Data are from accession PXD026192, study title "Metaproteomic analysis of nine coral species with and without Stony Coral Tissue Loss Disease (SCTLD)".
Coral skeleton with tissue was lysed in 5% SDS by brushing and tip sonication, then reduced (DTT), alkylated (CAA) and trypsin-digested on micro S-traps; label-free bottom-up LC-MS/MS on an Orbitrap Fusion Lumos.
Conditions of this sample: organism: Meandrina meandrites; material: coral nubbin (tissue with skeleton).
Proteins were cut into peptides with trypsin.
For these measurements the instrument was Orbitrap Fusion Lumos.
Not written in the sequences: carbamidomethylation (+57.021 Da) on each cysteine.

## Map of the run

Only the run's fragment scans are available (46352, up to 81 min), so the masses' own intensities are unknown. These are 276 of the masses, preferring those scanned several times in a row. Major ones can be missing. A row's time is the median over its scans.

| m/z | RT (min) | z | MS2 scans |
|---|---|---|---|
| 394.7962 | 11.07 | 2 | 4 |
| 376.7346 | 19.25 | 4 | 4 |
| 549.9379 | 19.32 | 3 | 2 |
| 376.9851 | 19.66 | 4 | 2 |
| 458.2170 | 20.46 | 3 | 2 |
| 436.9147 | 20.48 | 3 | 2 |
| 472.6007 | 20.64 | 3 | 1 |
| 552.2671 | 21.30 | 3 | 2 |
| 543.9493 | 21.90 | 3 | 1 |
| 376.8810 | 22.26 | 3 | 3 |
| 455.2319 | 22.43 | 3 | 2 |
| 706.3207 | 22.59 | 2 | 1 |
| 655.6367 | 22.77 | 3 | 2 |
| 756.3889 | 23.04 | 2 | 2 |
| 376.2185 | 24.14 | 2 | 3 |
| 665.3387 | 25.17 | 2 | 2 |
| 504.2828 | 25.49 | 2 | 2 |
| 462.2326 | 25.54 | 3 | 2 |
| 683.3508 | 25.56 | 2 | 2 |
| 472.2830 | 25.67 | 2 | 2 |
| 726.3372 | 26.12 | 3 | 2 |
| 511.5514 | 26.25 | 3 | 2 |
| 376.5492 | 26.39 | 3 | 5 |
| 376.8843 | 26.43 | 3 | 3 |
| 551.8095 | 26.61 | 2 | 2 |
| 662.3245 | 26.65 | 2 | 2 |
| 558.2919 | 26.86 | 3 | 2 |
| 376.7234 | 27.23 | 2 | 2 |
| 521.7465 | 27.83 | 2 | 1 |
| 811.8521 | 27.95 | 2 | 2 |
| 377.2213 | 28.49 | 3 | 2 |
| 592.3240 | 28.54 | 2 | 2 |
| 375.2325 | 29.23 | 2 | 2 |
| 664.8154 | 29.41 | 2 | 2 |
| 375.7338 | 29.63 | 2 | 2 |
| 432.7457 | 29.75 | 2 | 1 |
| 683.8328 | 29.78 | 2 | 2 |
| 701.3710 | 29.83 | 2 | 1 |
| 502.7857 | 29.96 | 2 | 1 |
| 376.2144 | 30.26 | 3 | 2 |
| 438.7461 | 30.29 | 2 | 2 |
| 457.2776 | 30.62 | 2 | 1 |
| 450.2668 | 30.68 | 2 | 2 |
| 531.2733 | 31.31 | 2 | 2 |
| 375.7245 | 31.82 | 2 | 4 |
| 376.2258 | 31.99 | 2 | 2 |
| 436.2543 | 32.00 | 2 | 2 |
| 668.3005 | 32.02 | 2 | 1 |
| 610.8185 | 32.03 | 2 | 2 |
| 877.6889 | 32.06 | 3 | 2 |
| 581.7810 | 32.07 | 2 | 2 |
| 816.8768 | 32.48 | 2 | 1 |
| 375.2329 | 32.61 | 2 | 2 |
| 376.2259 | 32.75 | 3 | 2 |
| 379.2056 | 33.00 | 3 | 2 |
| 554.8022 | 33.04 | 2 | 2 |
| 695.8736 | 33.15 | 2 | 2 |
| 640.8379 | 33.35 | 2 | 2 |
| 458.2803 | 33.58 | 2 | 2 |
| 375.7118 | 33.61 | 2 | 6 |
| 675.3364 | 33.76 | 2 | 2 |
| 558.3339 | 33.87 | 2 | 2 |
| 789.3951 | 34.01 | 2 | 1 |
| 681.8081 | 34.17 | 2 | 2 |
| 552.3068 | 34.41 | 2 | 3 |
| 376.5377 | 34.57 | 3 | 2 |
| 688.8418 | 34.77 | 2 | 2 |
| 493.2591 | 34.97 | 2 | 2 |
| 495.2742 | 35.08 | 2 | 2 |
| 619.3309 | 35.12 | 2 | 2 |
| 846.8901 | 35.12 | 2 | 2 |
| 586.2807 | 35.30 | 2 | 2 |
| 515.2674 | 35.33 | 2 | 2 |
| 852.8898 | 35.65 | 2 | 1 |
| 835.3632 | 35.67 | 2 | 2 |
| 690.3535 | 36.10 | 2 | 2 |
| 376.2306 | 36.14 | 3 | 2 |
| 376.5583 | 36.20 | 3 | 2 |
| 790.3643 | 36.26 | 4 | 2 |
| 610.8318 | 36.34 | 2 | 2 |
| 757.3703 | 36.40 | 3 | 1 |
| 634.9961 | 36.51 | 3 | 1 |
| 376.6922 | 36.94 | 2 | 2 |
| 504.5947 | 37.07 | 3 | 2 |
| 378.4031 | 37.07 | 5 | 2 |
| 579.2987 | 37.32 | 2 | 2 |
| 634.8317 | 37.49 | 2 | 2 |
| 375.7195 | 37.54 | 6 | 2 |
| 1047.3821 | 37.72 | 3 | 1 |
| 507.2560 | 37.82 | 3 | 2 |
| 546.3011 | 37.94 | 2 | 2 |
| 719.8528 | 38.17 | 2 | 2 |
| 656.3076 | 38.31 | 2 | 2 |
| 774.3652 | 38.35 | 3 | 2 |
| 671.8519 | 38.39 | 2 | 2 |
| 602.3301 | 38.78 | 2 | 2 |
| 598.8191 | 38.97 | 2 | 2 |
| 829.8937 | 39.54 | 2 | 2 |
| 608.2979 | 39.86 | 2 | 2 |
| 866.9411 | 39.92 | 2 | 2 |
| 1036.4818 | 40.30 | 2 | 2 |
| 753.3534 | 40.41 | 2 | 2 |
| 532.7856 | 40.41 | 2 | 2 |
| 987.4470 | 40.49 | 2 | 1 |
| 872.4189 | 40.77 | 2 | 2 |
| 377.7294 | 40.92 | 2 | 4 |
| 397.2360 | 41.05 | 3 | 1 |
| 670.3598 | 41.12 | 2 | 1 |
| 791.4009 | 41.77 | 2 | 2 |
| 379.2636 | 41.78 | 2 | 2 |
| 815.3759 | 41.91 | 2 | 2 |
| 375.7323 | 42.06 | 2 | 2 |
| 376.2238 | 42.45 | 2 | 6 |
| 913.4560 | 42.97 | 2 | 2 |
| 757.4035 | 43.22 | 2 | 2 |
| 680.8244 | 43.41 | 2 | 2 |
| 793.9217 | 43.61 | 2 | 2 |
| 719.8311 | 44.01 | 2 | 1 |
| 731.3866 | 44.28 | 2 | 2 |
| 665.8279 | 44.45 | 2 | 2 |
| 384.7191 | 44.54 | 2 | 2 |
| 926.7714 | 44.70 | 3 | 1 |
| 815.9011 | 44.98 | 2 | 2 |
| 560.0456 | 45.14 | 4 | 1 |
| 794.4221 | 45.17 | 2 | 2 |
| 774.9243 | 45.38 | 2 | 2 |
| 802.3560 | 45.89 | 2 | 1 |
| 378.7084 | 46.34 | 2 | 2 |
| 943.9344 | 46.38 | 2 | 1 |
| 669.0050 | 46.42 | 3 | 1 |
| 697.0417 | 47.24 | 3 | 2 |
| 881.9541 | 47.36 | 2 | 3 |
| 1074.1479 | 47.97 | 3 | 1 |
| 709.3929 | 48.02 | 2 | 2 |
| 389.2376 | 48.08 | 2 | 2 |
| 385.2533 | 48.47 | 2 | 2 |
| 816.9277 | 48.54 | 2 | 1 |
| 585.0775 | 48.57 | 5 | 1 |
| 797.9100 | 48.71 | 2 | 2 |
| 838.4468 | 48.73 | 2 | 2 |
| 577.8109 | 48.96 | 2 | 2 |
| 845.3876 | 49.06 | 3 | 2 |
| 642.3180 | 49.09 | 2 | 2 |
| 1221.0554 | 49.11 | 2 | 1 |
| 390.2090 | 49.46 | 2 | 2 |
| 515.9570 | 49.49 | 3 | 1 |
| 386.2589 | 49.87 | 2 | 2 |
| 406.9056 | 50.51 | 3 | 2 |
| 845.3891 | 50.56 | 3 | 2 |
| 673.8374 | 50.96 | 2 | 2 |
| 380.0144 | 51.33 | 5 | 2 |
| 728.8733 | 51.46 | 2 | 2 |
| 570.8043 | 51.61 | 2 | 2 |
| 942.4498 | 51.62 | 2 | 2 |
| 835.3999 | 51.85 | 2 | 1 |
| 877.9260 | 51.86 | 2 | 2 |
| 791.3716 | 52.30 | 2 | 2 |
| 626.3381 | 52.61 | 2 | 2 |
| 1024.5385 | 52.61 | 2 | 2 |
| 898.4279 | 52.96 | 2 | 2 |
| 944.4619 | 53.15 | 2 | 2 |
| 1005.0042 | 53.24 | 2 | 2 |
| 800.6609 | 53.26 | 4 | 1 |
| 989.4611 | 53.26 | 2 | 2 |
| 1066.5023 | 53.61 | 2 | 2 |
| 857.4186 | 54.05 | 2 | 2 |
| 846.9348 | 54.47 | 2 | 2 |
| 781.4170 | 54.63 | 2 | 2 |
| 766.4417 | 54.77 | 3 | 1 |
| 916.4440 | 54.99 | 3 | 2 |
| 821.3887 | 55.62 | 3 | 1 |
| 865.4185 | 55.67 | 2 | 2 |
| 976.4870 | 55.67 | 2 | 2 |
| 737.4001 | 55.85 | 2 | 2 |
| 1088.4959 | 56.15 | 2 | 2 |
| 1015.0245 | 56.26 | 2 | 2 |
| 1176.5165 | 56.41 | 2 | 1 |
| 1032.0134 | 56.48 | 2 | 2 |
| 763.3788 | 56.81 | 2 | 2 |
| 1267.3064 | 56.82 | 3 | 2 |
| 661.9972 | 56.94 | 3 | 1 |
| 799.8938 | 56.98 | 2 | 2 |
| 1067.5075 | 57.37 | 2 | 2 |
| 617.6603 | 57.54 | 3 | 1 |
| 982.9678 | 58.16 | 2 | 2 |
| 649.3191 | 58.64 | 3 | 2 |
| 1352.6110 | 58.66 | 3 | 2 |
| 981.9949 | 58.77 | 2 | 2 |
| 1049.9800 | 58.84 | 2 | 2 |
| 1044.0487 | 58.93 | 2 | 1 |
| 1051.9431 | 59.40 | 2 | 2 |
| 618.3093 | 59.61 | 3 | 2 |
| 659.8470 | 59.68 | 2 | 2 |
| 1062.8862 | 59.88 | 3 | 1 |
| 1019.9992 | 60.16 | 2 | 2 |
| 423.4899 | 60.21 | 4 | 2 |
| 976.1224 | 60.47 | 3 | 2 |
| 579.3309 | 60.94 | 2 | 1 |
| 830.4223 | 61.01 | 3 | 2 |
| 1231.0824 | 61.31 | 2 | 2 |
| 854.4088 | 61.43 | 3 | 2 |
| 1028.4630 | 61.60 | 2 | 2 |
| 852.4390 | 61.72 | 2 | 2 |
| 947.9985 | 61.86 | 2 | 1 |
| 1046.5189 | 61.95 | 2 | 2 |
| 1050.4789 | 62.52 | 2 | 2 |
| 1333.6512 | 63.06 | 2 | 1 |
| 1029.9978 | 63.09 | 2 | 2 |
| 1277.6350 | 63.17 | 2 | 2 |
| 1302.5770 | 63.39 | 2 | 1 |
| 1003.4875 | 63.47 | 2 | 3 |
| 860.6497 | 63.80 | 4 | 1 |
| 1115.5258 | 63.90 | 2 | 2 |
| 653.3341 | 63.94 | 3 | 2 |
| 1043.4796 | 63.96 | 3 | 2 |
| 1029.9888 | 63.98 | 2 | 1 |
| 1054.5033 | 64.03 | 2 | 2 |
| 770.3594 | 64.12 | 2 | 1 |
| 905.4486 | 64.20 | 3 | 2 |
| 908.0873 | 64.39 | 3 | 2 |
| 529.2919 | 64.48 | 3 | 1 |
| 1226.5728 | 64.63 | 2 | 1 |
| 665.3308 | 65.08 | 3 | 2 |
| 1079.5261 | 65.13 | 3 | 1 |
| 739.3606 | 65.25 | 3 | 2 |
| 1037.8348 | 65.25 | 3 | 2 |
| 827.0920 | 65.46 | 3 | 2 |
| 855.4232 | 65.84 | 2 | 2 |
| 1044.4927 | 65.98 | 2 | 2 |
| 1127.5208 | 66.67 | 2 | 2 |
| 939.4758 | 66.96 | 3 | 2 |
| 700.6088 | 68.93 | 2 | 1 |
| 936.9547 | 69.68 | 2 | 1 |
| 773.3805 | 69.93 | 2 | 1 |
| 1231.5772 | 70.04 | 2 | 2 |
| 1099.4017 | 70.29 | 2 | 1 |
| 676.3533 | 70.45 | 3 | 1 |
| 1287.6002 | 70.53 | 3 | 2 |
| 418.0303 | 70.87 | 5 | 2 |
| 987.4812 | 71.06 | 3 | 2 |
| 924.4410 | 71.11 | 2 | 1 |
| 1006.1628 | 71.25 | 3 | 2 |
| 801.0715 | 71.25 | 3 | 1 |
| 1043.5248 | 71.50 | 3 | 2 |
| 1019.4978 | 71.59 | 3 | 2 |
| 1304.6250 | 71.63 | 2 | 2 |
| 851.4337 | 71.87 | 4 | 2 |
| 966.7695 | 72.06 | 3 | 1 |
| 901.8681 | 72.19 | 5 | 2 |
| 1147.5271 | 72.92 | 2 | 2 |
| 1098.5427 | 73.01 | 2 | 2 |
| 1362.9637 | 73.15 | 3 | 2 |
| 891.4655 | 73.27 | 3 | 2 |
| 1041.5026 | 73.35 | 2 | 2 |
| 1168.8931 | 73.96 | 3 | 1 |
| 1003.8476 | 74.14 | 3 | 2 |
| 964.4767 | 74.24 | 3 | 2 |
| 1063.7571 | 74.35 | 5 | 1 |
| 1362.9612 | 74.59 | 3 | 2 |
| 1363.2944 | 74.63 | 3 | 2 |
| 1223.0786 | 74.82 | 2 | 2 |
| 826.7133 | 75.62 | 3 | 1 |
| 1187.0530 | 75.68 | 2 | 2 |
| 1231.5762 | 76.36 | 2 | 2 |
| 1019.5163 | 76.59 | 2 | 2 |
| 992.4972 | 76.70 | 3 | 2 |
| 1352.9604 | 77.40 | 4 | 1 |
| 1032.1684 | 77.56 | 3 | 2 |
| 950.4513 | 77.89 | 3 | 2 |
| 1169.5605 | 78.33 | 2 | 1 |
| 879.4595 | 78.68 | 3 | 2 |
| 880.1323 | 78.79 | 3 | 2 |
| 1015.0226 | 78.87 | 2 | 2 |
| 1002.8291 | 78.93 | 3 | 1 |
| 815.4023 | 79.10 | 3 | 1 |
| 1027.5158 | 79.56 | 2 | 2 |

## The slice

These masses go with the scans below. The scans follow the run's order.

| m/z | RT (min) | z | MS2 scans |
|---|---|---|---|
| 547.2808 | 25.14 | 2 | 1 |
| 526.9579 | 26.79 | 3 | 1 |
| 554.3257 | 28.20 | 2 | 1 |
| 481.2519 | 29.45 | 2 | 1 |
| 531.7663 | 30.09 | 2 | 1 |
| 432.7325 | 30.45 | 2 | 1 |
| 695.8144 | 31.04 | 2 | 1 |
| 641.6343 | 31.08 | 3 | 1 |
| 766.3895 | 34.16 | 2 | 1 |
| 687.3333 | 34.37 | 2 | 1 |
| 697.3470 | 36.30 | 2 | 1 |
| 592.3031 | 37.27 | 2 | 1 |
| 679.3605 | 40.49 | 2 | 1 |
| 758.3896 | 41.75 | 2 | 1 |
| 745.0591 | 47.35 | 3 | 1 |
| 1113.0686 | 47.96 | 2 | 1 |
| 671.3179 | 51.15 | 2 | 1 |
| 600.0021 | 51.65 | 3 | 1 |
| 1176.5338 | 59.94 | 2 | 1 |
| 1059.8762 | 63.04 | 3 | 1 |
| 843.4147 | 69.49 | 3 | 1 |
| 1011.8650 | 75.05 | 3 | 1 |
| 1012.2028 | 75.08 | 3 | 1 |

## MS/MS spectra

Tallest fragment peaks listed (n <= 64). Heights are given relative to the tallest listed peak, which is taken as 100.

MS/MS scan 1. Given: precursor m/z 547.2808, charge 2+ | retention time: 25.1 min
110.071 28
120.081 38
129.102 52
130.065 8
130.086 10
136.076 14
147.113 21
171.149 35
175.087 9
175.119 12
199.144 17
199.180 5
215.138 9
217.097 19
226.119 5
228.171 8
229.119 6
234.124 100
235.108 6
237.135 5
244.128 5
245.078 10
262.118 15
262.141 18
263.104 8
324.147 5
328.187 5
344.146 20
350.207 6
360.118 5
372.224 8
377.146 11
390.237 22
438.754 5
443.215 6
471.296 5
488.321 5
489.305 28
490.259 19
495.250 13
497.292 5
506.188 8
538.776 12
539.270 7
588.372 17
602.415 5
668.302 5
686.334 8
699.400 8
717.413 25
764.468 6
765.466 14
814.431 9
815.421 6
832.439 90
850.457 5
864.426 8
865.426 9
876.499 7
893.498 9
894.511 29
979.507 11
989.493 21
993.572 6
Best match: NFDEVVKDK
Estimated confidence: 0.99
Annotated peaks: 147.113 = y1 +K | 262.141 = y2 +D | 390.237 = y3 +K | 489.305 = y4 +V | 588.372 = y5 +V | 717.413 = y6 +E | 832.439 = y7 +D | 979.507 = y8 +F | 490.259 = y8^2 | 262.118 = b2 +NF | 377.146 = b3 +D | 506.188 = b4 +E | 129.102 = y1-18 | 130.086 = y1-17 | 244.128 = y2-18 | 372.224 = y3-18 | 471.296 = y4-18 | 699.400 = y6-18 | 350.207 = y6-18^2 | 814.431 = y7-18 | 815.421 = y7-17 | 360.118 = b3-17 | 234.124 = a2 | 171.149 = internal VV-28 | 199.144 = internal VV | 228.171 = internal VK | 229.119 = internal EV | 235.108 = internal FD-28 | 245.078 = internal DE | 263.104 = internal FD | 328.187 = internal EVV | 344.146 = internal DEV | 443.215 = internal DEVV | 120.081 = imm F

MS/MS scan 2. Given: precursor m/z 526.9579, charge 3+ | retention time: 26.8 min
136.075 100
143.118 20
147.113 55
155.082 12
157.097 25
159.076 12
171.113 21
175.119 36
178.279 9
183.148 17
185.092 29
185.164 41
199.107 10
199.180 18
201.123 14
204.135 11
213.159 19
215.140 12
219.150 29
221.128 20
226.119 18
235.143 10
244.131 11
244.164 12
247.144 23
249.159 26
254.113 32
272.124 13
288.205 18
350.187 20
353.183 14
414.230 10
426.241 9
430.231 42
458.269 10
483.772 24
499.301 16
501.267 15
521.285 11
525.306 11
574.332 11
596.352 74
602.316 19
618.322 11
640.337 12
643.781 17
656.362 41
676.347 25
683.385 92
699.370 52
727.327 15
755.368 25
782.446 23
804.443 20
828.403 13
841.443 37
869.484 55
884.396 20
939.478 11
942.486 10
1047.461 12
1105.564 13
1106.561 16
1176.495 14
Best match: KVFVYDKPTAPGEK
Estimated confidence: 0.99
Annotated peaks: 147.113 = y1 +K | 430.231 = y4 +PGE | 501.267 = y5 +A | 602.316 = y6 +T | 699.370 = y7 +P | 350.187 = y7^2 | 414.230 = y8^2 +K | 942.486 = y9 +D | 1105.564 = y10 +Y | 676.347 = y12^2 +FV | 521.285 = precursor-17^3 | 226.119 = internal APG | 136.075 = imm Y | 1106.561 = y10+i

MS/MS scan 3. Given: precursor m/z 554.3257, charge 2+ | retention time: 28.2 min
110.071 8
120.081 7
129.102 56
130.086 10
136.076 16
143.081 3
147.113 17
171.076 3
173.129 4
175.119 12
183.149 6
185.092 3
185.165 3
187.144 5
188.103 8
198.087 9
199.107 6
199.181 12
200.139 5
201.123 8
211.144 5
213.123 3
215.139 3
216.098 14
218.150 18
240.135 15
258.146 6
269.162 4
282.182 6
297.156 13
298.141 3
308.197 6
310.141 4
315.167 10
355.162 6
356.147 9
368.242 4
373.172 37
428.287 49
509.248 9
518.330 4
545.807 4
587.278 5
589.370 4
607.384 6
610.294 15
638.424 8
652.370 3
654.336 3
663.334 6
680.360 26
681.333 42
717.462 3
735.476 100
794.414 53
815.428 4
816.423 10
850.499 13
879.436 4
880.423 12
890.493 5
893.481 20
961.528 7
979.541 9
Best match: KEDPPIPLAK
Estimated confidence: 0.99
Annotated peaks: 147.113 = y1 +K | 218.150 = y2 +A | 428.287 = y4 +PL | 638.424 = y6 +PI | 735.476 = y7 +P | 368.242 = y7^2 | 850.499 = y8 +D | 979.541 = y9 +E | 258.146 = b2 +KE | 373.172 = b3 +D | 680.360 = b6 +PPI | 890.493 = b8 +PL | 961.528 = b9 +A | 129.102 = y1-18 | 130.086 = y1-17 | 200.139 = y2-18 | 201.123 = y2-17 | 240.135 = b2-18 | 355.162 = b3-18 | 356.147 = b3-17 | 663.334 = b6-17 | 652.370 = a6 | 545.807 = precursor-17^2 | 183.149 = internal PI-28 | 211.144 = internal PI | 282.182 = internal PLA | 308.197 = internal PPI | 310.141 = internal DPP | 518.330 = internal PPIPL | 589.370 = internal PPIPLA

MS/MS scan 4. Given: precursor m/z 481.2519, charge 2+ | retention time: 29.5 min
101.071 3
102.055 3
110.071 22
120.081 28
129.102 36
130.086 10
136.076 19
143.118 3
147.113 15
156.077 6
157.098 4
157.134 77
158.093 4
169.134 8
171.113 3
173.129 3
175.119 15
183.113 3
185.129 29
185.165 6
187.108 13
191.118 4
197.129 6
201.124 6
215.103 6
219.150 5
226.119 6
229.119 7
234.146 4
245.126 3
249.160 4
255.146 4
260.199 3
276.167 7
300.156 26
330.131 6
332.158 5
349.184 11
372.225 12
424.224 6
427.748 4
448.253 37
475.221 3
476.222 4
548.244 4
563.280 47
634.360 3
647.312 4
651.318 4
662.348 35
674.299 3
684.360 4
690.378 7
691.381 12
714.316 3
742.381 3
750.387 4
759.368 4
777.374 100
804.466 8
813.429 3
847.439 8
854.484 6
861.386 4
Best match: ALDVDVSSR
Estimated confidence: 0.99
Annotated peaks: 175.119 = y1 +R | 349.184 = y3 +SS | 448.253 = y4 +V | 563.280 = y5 +D | 662.348 = y6 +V | 777.374 = y7 +D | 185.129 = b2 +AL | 300.156 = b3 +D | 158.093 = y1-17 | 245.126 = y2-17 | 332.158 = y3-17 | 759.368 = y7-18 | 157.134 = a2 | 187.108 = internal VS | 201.124 = internal LD-28 | 215.103 = internal DV | 229.119 = internal LD | 330.131 = internal DVD

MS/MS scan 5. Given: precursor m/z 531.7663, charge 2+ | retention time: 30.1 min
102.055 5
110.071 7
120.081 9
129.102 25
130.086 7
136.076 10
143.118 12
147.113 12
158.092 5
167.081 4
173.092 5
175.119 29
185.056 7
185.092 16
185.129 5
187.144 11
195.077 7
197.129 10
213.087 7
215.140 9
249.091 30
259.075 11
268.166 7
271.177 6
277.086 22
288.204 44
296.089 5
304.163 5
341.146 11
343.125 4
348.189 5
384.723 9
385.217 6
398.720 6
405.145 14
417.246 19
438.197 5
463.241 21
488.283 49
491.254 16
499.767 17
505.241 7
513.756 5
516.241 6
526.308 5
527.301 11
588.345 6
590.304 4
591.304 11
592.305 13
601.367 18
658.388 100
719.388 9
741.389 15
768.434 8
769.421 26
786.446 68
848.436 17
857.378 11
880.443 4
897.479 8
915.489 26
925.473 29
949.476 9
Best match: M[Oxidation]EQGLAELR
Estimated confidence: 0.99
Annotated peaks: 175.119 = y1 +R | 288.204 = y2 +L | 417.246 = y3 +E | 488.283 = y4 +A | 601.367 = y5 +L | 658.388 = y6 +G | 786.446 = y7 +Q | 915.489 = y8 +E | 277.086 = b2 +M[Oxidation]E | 405.145 = b3 +Q | 158.092 = y1-17 | 271.177 = y2-17 | 768.434 = y7-18 | 769.421 = y7-17 | 384.723 = y7-18^2 | 385.217 = y7-17^2 | 897.479 = y8-18 | 213.087 = b2-64 | 259.075 = b2-18 | 341.146 = b3-64 | 249.091 = a2 | 499.767 = precursor-64^2 | 185.129 = internal LA | 102.055 = imm E

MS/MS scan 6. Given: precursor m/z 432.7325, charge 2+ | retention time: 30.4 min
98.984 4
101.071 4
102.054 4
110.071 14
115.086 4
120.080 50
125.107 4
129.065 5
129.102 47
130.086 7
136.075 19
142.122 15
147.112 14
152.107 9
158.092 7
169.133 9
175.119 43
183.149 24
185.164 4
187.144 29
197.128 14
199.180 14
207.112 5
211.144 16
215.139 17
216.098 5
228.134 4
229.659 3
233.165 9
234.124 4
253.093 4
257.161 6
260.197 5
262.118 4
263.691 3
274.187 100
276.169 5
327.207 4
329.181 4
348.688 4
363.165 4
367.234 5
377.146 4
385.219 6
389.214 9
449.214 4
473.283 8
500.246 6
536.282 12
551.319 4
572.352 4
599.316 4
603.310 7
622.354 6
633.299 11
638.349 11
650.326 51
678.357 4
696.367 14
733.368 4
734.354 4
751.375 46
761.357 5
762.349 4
Best match: LTNFDVR
Estimated confidence: 0.99
Annotated peaks: 175.119 = y1 +R | 274.187 = y2 +V | 389.214 = y3 +D | 536.282 = y4 +F | 650.326 = y5 +N | 751.375 = y6 +T | 215.139 = b2 +LT | 329.181 = b3 +N | 158.092 = y1-17 | 257.161 = y2-17 | 633.299 = y5-17 | 733.368 = y6-18 | 197.128 = b2-18 | 187.144 = a2 | 216.098 = internal TN | 234.124 = internal NF-28 | 262.118 = internal NF | 363.165 = internal TNF | 377.146 = internal NFD | 120.080 = imm F

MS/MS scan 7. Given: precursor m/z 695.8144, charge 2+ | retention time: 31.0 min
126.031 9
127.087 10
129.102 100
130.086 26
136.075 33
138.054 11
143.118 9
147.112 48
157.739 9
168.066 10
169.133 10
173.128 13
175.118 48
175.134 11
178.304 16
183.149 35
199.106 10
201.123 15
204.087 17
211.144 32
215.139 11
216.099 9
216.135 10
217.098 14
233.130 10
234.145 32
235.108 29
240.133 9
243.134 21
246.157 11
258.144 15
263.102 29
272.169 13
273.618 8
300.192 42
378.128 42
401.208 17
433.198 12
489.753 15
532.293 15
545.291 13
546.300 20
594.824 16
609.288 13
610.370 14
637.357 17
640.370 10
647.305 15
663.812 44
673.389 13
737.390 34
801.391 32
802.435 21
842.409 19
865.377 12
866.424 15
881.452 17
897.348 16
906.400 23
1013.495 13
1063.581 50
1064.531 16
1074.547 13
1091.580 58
Best match: FDDFEKDM[Oxidation]ISK
Estimated confidence: 0.99
Annotated peaks: 147.112 = y1 +K | 234.145 = y2 +S | 609.288 = y5 +DM[Oxidation]I | 737.390 = y6 +K | 866.424 = y7 +E | 1013.495 = y8 +F | 263.102 = b2 +FD | 378.128 = b3 +D | 897.348 = b7 | 129.102 = y1-18 | 130.086 = y1-17 | 216.135 = y2-18 | 545.291 = y5-64 | 673.389 = y6-64 | 235.108 = a2 | 663.812 = precursor-64^2

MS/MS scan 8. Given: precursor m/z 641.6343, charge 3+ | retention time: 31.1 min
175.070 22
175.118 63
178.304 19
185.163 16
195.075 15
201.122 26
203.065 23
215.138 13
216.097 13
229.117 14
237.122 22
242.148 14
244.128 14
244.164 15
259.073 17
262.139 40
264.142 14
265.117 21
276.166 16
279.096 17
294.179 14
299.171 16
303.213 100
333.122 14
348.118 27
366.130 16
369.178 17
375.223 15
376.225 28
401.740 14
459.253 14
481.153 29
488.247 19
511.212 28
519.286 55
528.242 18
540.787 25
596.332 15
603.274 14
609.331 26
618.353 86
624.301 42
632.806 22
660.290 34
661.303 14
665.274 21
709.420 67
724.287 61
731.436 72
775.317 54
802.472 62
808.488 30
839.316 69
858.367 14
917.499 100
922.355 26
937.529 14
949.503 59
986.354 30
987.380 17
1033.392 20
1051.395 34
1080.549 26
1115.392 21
Best match: IKVDGPVVEM[Oxidation]DGDEM[Oxidation]TR
Estimated confidence: 0.90
Annotated peaks: 175.118 = y1 +R | 276.166 = y2 +T | 724.287 = y6 | 839.316 = y7 +D | 986.354 = y8 +M[Oxidation] | 1115.392 = y9 +E | 709.420 = b7 | 808.488 = b8 +V | 937.529 = b9 +E | 488.247 = y4-64 | 603.274 = y5-64 | 660.290 = y6-64 | 775.317 = y7-64 | 922.355 = y8-64 | 1051.395 = y9-64

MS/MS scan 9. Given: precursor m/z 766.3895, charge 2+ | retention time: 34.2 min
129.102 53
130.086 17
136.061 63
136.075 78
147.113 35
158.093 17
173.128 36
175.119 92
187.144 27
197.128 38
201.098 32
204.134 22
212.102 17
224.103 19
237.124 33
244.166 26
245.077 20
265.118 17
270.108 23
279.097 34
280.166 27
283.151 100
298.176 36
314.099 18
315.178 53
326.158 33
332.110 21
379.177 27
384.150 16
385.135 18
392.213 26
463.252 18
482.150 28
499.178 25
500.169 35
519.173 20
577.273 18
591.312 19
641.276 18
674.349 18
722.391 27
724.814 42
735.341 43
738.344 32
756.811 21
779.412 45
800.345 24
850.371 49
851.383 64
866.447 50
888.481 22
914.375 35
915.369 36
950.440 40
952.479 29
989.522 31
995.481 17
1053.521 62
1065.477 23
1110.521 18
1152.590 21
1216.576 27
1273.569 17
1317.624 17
Best match: LTTYTTLM[Oxidation]QASTGK
Estimated confidence: 0.99
Annotated peaks: 147.113 = y1 +K | 204.134 = y2 +G | 392.213 = y4 +ST | 463.252 = y5 +A | 591.312 = y6 +Q | 738.344 = y7 +M[Oxidation] | 952.479 = y9 +TL | 1053.521 = y10 +T | 1216.576 = y11 +Y | 1317.624 = y12 +T | 129.102 = y1-18 | 130.086 = y1-17 | 674.349 = y7-64 | 888.481 = y9-64 | 989.522 = y10-64 | 1152.590 = y11-64 | 197.128 = b2-18 | 298.176 = b3-18 | 187.144 = a2 | 136.075 = imm Y

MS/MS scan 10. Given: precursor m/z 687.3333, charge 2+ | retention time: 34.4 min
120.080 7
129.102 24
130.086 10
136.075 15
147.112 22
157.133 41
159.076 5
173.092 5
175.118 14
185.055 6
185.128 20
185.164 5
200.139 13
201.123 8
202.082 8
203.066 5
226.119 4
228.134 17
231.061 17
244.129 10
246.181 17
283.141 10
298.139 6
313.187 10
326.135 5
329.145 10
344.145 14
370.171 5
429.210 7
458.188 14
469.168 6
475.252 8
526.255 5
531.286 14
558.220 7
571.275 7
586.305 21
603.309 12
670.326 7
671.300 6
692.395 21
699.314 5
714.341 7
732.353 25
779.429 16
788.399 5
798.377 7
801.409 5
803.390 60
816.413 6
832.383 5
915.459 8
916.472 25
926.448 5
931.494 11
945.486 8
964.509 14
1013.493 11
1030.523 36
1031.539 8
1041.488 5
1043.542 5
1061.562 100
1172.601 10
Best match: DDINLAEQNDVK
Estimated confidence: 0.99
Annotated peaks: 147.112 = y1 +K | 246.181 = y2 +V | 475.252 = y4 +ND | 603.309 = y5 +Q | 732.353 = y6 +E | 803.390 = y7 +A | 916.472 = y8 +L | 1030.523 = y9 +N | 231.061 = b2 +DD | 344.145 = b3 +I | 458.188 = b4 +N | 571.275 = b5 +L | 129.102 = y1-18 | 130.086 = y1-17 | 714.341 = y6-18 | 1013.493 = y9-17 | 326.135 = b3-18 | 203.066 = a2 | 329.145 = internal AEQ

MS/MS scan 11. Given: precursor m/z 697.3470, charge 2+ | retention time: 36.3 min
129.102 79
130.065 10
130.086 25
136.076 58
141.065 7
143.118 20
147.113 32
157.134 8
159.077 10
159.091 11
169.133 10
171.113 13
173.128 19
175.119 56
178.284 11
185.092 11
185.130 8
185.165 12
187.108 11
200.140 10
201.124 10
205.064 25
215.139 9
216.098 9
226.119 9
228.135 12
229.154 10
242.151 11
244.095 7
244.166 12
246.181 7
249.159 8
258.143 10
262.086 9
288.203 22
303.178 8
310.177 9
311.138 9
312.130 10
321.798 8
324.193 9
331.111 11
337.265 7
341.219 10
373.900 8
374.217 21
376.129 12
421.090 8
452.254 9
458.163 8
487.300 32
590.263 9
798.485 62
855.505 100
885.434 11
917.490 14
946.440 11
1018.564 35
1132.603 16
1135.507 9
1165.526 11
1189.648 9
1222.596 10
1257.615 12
Best match: M[Oxidation]GGNYGPTILAQR
Estimated confidence: 0.99
Annotated peaks: 175.119 = y1 +R | 303.178 = y2 +Q | 374.217 = y3 +A | 487.300 = y4 +L | 798.485 = y7 +PTI | 855.505 = y8 +G | 1018.564 = y9 +Y | 1132.603 = y10 +N | 205.064 = b2 +M[Oxidation]G | 262.086 = b3 +G | 376.129 = b4 +N | 141.065 = b2-64 | 312.130 = b4-64 | 157.134 = internal LA-28 | 185.130 = internal LA | 215.139 = internal TI | 136.076 = imm Y

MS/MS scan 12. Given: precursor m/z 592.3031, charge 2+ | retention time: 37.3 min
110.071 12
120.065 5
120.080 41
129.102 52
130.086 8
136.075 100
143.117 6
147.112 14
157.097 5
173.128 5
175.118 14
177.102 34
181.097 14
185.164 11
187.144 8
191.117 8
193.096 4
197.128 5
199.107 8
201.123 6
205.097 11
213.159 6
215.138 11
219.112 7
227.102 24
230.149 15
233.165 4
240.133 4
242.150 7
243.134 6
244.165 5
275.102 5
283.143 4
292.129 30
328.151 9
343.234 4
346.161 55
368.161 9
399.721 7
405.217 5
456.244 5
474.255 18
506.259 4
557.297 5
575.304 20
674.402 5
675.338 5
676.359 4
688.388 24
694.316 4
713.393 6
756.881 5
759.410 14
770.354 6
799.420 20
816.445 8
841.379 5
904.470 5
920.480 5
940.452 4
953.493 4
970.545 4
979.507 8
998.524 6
Best match: GFYQLTKPET
Estimated confidence: 0.99
Annotated peaks: 120.065 = y1 +T | 346.161 = y3 +PE | 474.255 = y4 +K | 575.304 = y5 +T | 688.388 = y6 +L | 816.445 = y7 +Q | 979.507 = y8 +Y | 205.097 = b2 +GF | 368.161 = b3 +Y | 328.151 = y3-18 | 456.244 = y4-18 | 557.297 = y5-18 | 799.420 = y7-17 | 399.721 = y7-18^2 | 177.102 = a2 | 187.144 = internal LT-28 | 197.128 = internal LT-18 | 199.107 = internal PE-28 | 215.138 = internal LT | 227.102 = internal PE | 230.149 = internal TK | 242.150 = internal QL | 292.129 = internal YQ | 343.234 = internal LTK | 506.259 = internal YQLT | 120.080 = imm F | 136.075 = imm Y

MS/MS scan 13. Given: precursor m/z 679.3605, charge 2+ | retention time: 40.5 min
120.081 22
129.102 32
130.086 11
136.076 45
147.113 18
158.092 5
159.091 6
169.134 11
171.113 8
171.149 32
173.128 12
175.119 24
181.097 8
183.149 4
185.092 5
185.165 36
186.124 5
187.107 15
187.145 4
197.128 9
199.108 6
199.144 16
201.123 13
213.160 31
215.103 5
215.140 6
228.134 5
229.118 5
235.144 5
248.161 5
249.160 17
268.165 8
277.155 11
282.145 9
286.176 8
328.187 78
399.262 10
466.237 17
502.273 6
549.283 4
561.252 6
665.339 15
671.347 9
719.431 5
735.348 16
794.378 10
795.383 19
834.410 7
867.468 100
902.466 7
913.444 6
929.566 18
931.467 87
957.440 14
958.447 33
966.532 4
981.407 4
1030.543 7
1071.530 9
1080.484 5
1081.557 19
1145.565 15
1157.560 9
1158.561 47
Best match: IVDVPVGEGM[Oxidation]LGR
Estimated confidence: 0.99
Annotated peaks: 175.119 = y1 +R | 549.283 = y5 | 735.348 = y7 +GE | 834.410 = y8 +V | 931.467 = y9 +P | 466.237 = y9^2 | 1030.543 = y10 +V | 1145.565 = y11 +D | 213.160 = b2 +IV | 328.187 = b3 +D | 158.092 = y1-17 | 671.347 = y7-64 | 867.468 = y9-64 | 966.532 = y10-64 | 185.165 = a2

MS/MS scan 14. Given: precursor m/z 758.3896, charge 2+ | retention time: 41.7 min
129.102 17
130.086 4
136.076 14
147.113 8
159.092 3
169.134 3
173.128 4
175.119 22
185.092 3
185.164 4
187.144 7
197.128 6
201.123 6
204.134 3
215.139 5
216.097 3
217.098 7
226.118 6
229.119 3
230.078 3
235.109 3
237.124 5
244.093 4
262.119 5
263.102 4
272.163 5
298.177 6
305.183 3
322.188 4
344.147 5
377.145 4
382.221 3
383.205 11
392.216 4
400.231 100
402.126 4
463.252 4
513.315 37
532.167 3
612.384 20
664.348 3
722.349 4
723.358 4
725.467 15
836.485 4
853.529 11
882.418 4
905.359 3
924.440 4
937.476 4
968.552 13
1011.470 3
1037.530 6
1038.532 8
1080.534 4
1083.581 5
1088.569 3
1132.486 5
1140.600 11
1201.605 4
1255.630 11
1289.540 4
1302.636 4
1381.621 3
Against scan 9, the neutral mass is about 16.00 Da lighter. Shared peaks include that scan's y1, y2, y4 and y5. Shifted by that mass: that scan's y7 to 722.349, y10 to 1037.530.
Best match: LTTYTTLMQASTGK
Estimated confidence: 0.90
Annotated peaks: 147.113 = y1 +K | 204.134 = y2 +G | 305.183 = y3 +T | 392.216 = y4 +S | 463.252 = y5 +A | 722.349 = y7 +MQ | 1037.530 = y10 +TTL | 215.139 = b2 +LT | 129.102 = y1-18 | 130.086 = y1-17 | 197.128 = b2-18 | 298.177 = b3-18 | 187.144 = a2 | 136.076 = imm Y

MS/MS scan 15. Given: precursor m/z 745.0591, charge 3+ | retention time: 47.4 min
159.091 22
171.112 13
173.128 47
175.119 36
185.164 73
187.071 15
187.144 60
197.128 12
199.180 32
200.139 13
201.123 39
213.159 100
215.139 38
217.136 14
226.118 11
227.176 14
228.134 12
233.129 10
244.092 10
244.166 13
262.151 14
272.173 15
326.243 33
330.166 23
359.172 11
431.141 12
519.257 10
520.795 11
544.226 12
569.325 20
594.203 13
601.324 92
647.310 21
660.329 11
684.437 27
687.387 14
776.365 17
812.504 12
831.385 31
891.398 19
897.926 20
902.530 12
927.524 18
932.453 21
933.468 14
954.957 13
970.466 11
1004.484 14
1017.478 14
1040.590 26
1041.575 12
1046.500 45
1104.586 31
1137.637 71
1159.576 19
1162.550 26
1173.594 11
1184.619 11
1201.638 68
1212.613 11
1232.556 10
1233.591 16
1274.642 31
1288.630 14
Best match: VLIIGDEEYPPYM[Oxidation]RPPLSK
Estimated confidence: 0.90
Annotated peaks: 1104.586 = y9 | 1201.638 = y10 +P | 601.324 = y10^2 | 897.926 = y15^2 | 213.159 = b2 +VL | 326.243 = b3 +I | 1040.590 = y9-64 | 1137.637 = y10-64 | 1184.619 = y10-17 | 569.325 = y10-64^2 | 185.164 = a2 | 431.141 = internal GDEE

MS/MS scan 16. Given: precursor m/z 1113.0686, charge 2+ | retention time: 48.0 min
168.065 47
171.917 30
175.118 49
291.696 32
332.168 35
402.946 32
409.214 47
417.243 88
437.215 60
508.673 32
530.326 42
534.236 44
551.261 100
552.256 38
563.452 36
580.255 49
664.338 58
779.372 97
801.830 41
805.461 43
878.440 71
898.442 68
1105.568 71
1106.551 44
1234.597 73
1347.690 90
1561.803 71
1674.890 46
Best match: no reliable match

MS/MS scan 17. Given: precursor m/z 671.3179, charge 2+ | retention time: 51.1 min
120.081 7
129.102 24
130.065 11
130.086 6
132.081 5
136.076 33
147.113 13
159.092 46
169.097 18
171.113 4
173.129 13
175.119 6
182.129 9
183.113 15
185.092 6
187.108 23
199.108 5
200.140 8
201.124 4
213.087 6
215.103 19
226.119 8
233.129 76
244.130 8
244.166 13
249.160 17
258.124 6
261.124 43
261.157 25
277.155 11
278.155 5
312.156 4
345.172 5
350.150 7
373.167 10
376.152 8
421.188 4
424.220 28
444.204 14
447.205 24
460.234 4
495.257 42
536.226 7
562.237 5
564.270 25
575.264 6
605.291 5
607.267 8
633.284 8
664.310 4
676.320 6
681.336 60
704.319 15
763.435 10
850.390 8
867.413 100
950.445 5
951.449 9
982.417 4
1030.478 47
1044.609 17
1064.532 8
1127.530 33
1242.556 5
Best match: VDPYWWAYNK
Estimated confidence: 0.99
Annotated peaks: 147.113 = y1 +K | 261.157 = y2 +N | 424.220 = y3 +Y | 495.257 = y4 +A | 681.336 = y5 +W | 867.413 = y6 +W | 1030.478 = y7 +Y | 1127.530 = y8 +P | 564.270 = y8^2 | 1242.556 = y9 +D | 215.103 = b2 +VD | 312.156 = b3 +P | 129.102 = y1-18 | 130.086 = y1-17 | 244.130 = y2-17 | 664.310 = y5-17 | 850.390 = y6-17 | 187.108 = a2 | 185.092 = internal DP-28 | 213.087 = internal DP | 233.129 = internal PY-28 | 258.124 = internal WA | 261.124 = internal PY | 345.172 = internal WW-28 | 350.150 = internal YW | 373.167 = internal WW | 376.152 = internal DPY | 421.188 = internal WAY | 444.204 = internal WWA | 447.205 = internal PYW | 536.226 = internal YWW | 607.267 = internal YWWA | 633.284 = internal PYWW | 704.319 = internal PYWWA | 136.076 = imm Y | 159.092 = imm W

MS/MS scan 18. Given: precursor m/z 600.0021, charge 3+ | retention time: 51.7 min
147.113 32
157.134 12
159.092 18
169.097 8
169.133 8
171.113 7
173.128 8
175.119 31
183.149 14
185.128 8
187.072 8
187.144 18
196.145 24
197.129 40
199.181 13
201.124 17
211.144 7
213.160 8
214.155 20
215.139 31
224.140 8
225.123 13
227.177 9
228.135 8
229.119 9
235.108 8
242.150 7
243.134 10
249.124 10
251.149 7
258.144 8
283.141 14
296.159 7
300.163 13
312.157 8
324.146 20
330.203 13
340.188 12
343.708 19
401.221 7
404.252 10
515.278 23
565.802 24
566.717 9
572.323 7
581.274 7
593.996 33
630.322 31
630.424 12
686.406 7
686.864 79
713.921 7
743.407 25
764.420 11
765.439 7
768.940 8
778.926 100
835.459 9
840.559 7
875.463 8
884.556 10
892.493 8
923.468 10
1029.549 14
Best match: QIAILETVEDIQNRR
Estimated confidence: 0.99
Annotated peaks: 175.119 = y1 +R | 686.406 = y5 | 343.708 = y5^2 | 401.221 = y6^2 +D | 1029.549 = y8 +VE | 515.278 = y8^2 | 565.802 = y9^2 +T | 630.322 = y10^2 +E | 686.864 = y11^2 +L | 743.407 = y12^2 +I | 778.926 = y13^2 +A | 835.459 = y14^2 +I | 242.150 = b2 +QI | 224.140 = b2-18 | 225.123 = b2-17 | 296.159 = b3-17 | 214.155 = a2 | 593.996 = precursor-18^3 | 157.134 = internal IA-28 | 173.128 = internal TV-28 | 185.128 = internal IA | 199.181 = internal IL-28 | 201.124 = internal TV | 215.139 = internal LE-28 | 227.177 = internal IL | 229.119 = internal VE | 243.134 = internal LE

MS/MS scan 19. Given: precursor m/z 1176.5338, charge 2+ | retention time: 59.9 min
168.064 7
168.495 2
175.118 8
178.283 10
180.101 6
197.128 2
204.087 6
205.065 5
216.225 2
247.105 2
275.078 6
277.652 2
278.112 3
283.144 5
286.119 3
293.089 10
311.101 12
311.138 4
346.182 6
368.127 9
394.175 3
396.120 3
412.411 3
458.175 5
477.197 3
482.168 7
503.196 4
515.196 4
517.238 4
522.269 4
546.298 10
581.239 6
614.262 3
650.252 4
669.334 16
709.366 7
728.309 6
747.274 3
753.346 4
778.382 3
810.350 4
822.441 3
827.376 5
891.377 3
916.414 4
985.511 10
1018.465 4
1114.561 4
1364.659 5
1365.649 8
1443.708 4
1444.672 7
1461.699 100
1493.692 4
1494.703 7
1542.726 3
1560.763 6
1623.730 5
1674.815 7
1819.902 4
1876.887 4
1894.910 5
Best match: FYM[Oxidation]GYNVPSYEYLYNLGDK
Estimated confidence: 0.99
Annotated peaks: 546.298 = y5 | 709.366 = y6 +Y | 822.441 = y7 +L | 985.511 = y8 +Y | 1114.561 = y9 +E | 1364.659 = y11 +SY | 1461.699 = y12 +P | 1560.763 = y13 +V | 1674.815 = y14 +N | 1894.910 = y16 +GY | 311.138 = b2 +FY | 458.175 = b3 +M[Oxidation] | 515.196 = b4 +G | 891.377 = b7 +YNV | 1443.708 = y12-18 | 1444.672 = y12-17 | 1542.726 = y13-18 | 1819.902 = y15-18 | 1876.887 = y16-18 | 614.262 = b5-64 | 728.309 = b6-64 | 827.376 = b7-64 | 283.144 = a2 | 197.128 = internal VP | 205.065 = internal M[Oxidation]G | 753.346 = internal PSYEYL

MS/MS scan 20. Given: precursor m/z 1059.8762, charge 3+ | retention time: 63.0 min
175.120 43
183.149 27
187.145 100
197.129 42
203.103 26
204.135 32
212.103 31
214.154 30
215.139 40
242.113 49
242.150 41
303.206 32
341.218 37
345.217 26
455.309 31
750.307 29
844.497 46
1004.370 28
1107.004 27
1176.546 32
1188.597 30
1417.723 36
Best match: unknown

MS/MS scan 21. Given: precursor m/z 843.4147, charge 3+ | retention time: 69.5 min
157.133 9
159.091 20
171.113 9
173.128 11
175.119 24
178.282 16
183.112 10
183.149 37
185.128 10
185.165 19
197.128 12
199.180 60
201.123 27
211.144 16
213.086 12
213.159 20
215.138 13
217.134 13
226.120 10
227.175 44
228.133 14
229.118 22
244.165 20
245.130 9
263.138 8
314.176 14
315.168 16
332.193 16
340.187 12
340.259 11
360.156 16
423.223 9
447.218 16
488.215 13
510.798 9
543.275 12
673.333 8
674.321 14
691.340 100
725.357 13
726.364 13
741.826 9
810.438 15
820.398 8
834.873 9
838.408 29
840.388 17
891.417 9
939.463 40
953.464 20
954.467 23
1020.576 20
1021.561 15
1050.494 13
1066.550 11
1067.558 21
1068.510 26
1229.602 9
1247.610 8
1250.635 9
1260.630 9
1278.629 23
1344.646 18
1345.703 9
Best match: LILAEFDFN[Deamidated]GEPLETFPFDQGK
Estimated confidence: 0.90
Annotated peaks: 332.193 = y3 +QGK | 447.218 = y4 +D | 691.340 = y6 +PF | 838.408 = y7 +F | 939.463 = y8 +T | 1068.510 = y9 +E | 1278.629 = y11 +PL | 227.175 = b2 +LI | 340.259 = b3 +L | 315.168 = y3-17 | 673.333 = y6-18 | 674.321 = y6-17 | 820.398 = y7-18 | 1050.494 = y9-18 | 1260.630 = y11-18 | 199.180 = a2 | 340.187 = internal EPL | 360.156 = internal PFD | 488.215 = internal PFDQ

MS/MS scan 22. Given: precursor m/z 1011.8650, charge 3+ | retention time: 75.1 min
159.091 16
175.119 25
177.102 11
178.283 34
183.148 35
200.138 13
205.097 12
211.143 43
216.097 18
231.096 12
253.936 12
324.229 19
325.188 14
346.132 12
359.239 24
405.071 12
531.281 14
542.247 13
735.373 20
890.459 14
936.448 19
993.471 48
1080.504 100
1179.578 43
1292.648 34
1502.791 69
Best match: TEGFGLTALEALSAGLPILVSGNSGFGDALR
Estimated confidence: 0.90
Annotated peaks: 175.119 = y1 +R | 359.239 = y3 +AL | 531.281 = y5 +GD | 735.373 = y7 +GF | 936.448 = y9 +NS | 993.471 = y10 +G | 1080.504 = y11 +S | 1179.578 = y12 +V | 1292.648 = y13 +L | 1502.791 = y15 +PI | 231.096 = b2 +TE | 890.459 = b9 | 177.102 = internal GF-28 | 183.148 = internal LP-28 | 205.097 = internal GF | 211.143 = internal LP | 216.097 = internal SAG | 324.229 = internal LPI | 346.132 = internal SGNS

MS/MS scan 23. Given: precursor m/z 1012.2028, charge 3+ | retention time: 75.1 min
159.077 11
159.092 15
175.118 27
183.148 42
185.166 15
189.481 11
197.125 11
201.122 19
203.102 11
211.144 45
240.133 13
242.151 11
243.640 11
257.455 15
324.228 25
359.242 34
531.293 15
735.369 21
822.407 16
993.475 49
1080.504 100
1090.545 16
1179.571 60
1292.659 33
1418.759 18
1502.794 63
Best match: TEGFGLTALEALSAGLPILVSGNSGFGDALR as its M+1 isotope
Estimated confidence: 0.90
Annotated peaks: 175.118 = y1 +R | 359.242 = y3 +AL | 531.293 = y5 +GD | 735.369 = y7 +GF | 822.407 = y8 +S | 993.475 = y10 +GN | 1080.504 = y11 +S | 1179.571 = y12 +V | 1292.659 = y13 +L | 1502.794 = y15 +PI | 1090.545 = b11 | 203.102 = a2 | 159.077 = internal SA | 183.148 = internal LP-28 | 201.122 = internal LS | 211.144 = internal LP | 242.151 = internal AGL | 324.228 = internal LPI

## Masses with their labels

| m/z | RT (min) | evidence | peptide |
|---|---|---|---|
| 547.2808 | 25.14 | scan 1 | NFDEVVKDK |
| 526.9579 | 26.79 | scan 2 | KVFVYDKPTAPGEK |
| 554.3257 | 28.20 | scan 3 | KEDPPIPLAK |
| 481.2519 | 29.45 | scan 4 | ALDVDVSSR |
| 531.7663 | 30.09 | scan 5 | M[Oxidation]EQGLAELR |
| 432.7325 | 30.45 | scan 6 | LTNFDVR |
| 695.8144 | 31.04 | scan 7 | FDDFEKDM[Oxidation]ISK |
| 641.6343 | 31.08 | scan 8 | IKVDGPVVEM[Oxidation]DGDEM[Oxidation]TR |
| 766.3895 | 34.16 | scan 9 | LTTYTTLM[Oxidation]QASTGK |
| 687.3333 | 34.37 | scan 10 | DDINLAEQNDVK |
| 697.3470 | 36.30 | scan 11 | M[Oxidation]GGNYGPTILAQR |
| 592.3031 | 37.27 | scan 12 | GFYQLTKPET |
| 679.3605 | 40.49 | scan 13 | IVDVPVGEGM[Oxidation]LGR |
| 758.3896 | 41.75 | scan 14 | LTTYTTLMQASTGK |
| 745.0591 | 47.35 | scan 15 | VLIIGDEEYPPYM[Oxidation]RPPLSK |
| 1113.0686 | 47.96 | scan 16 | unknown |
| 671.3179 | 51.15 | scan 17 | VDPYWWAYNK |
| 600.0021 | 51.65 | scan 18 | QIAILETVEDIQNRR |
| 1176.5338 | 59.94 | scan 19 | FYM[Oxidation]GYNVPSYEYLYNLGDK |
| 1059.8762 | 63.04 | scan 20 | unknown |
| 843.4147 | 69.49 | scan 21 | LILAEFDFN[Deamidated]GEPLETFPFDQGK |
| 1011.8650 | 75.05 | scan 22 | TEGFGLTALEALSAGLPILVSGNSGFGDALR |
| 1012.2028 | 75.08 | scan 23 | TEGFGLTALEALSAGLPILVSGNSGFGDALR as its M+1 isotope |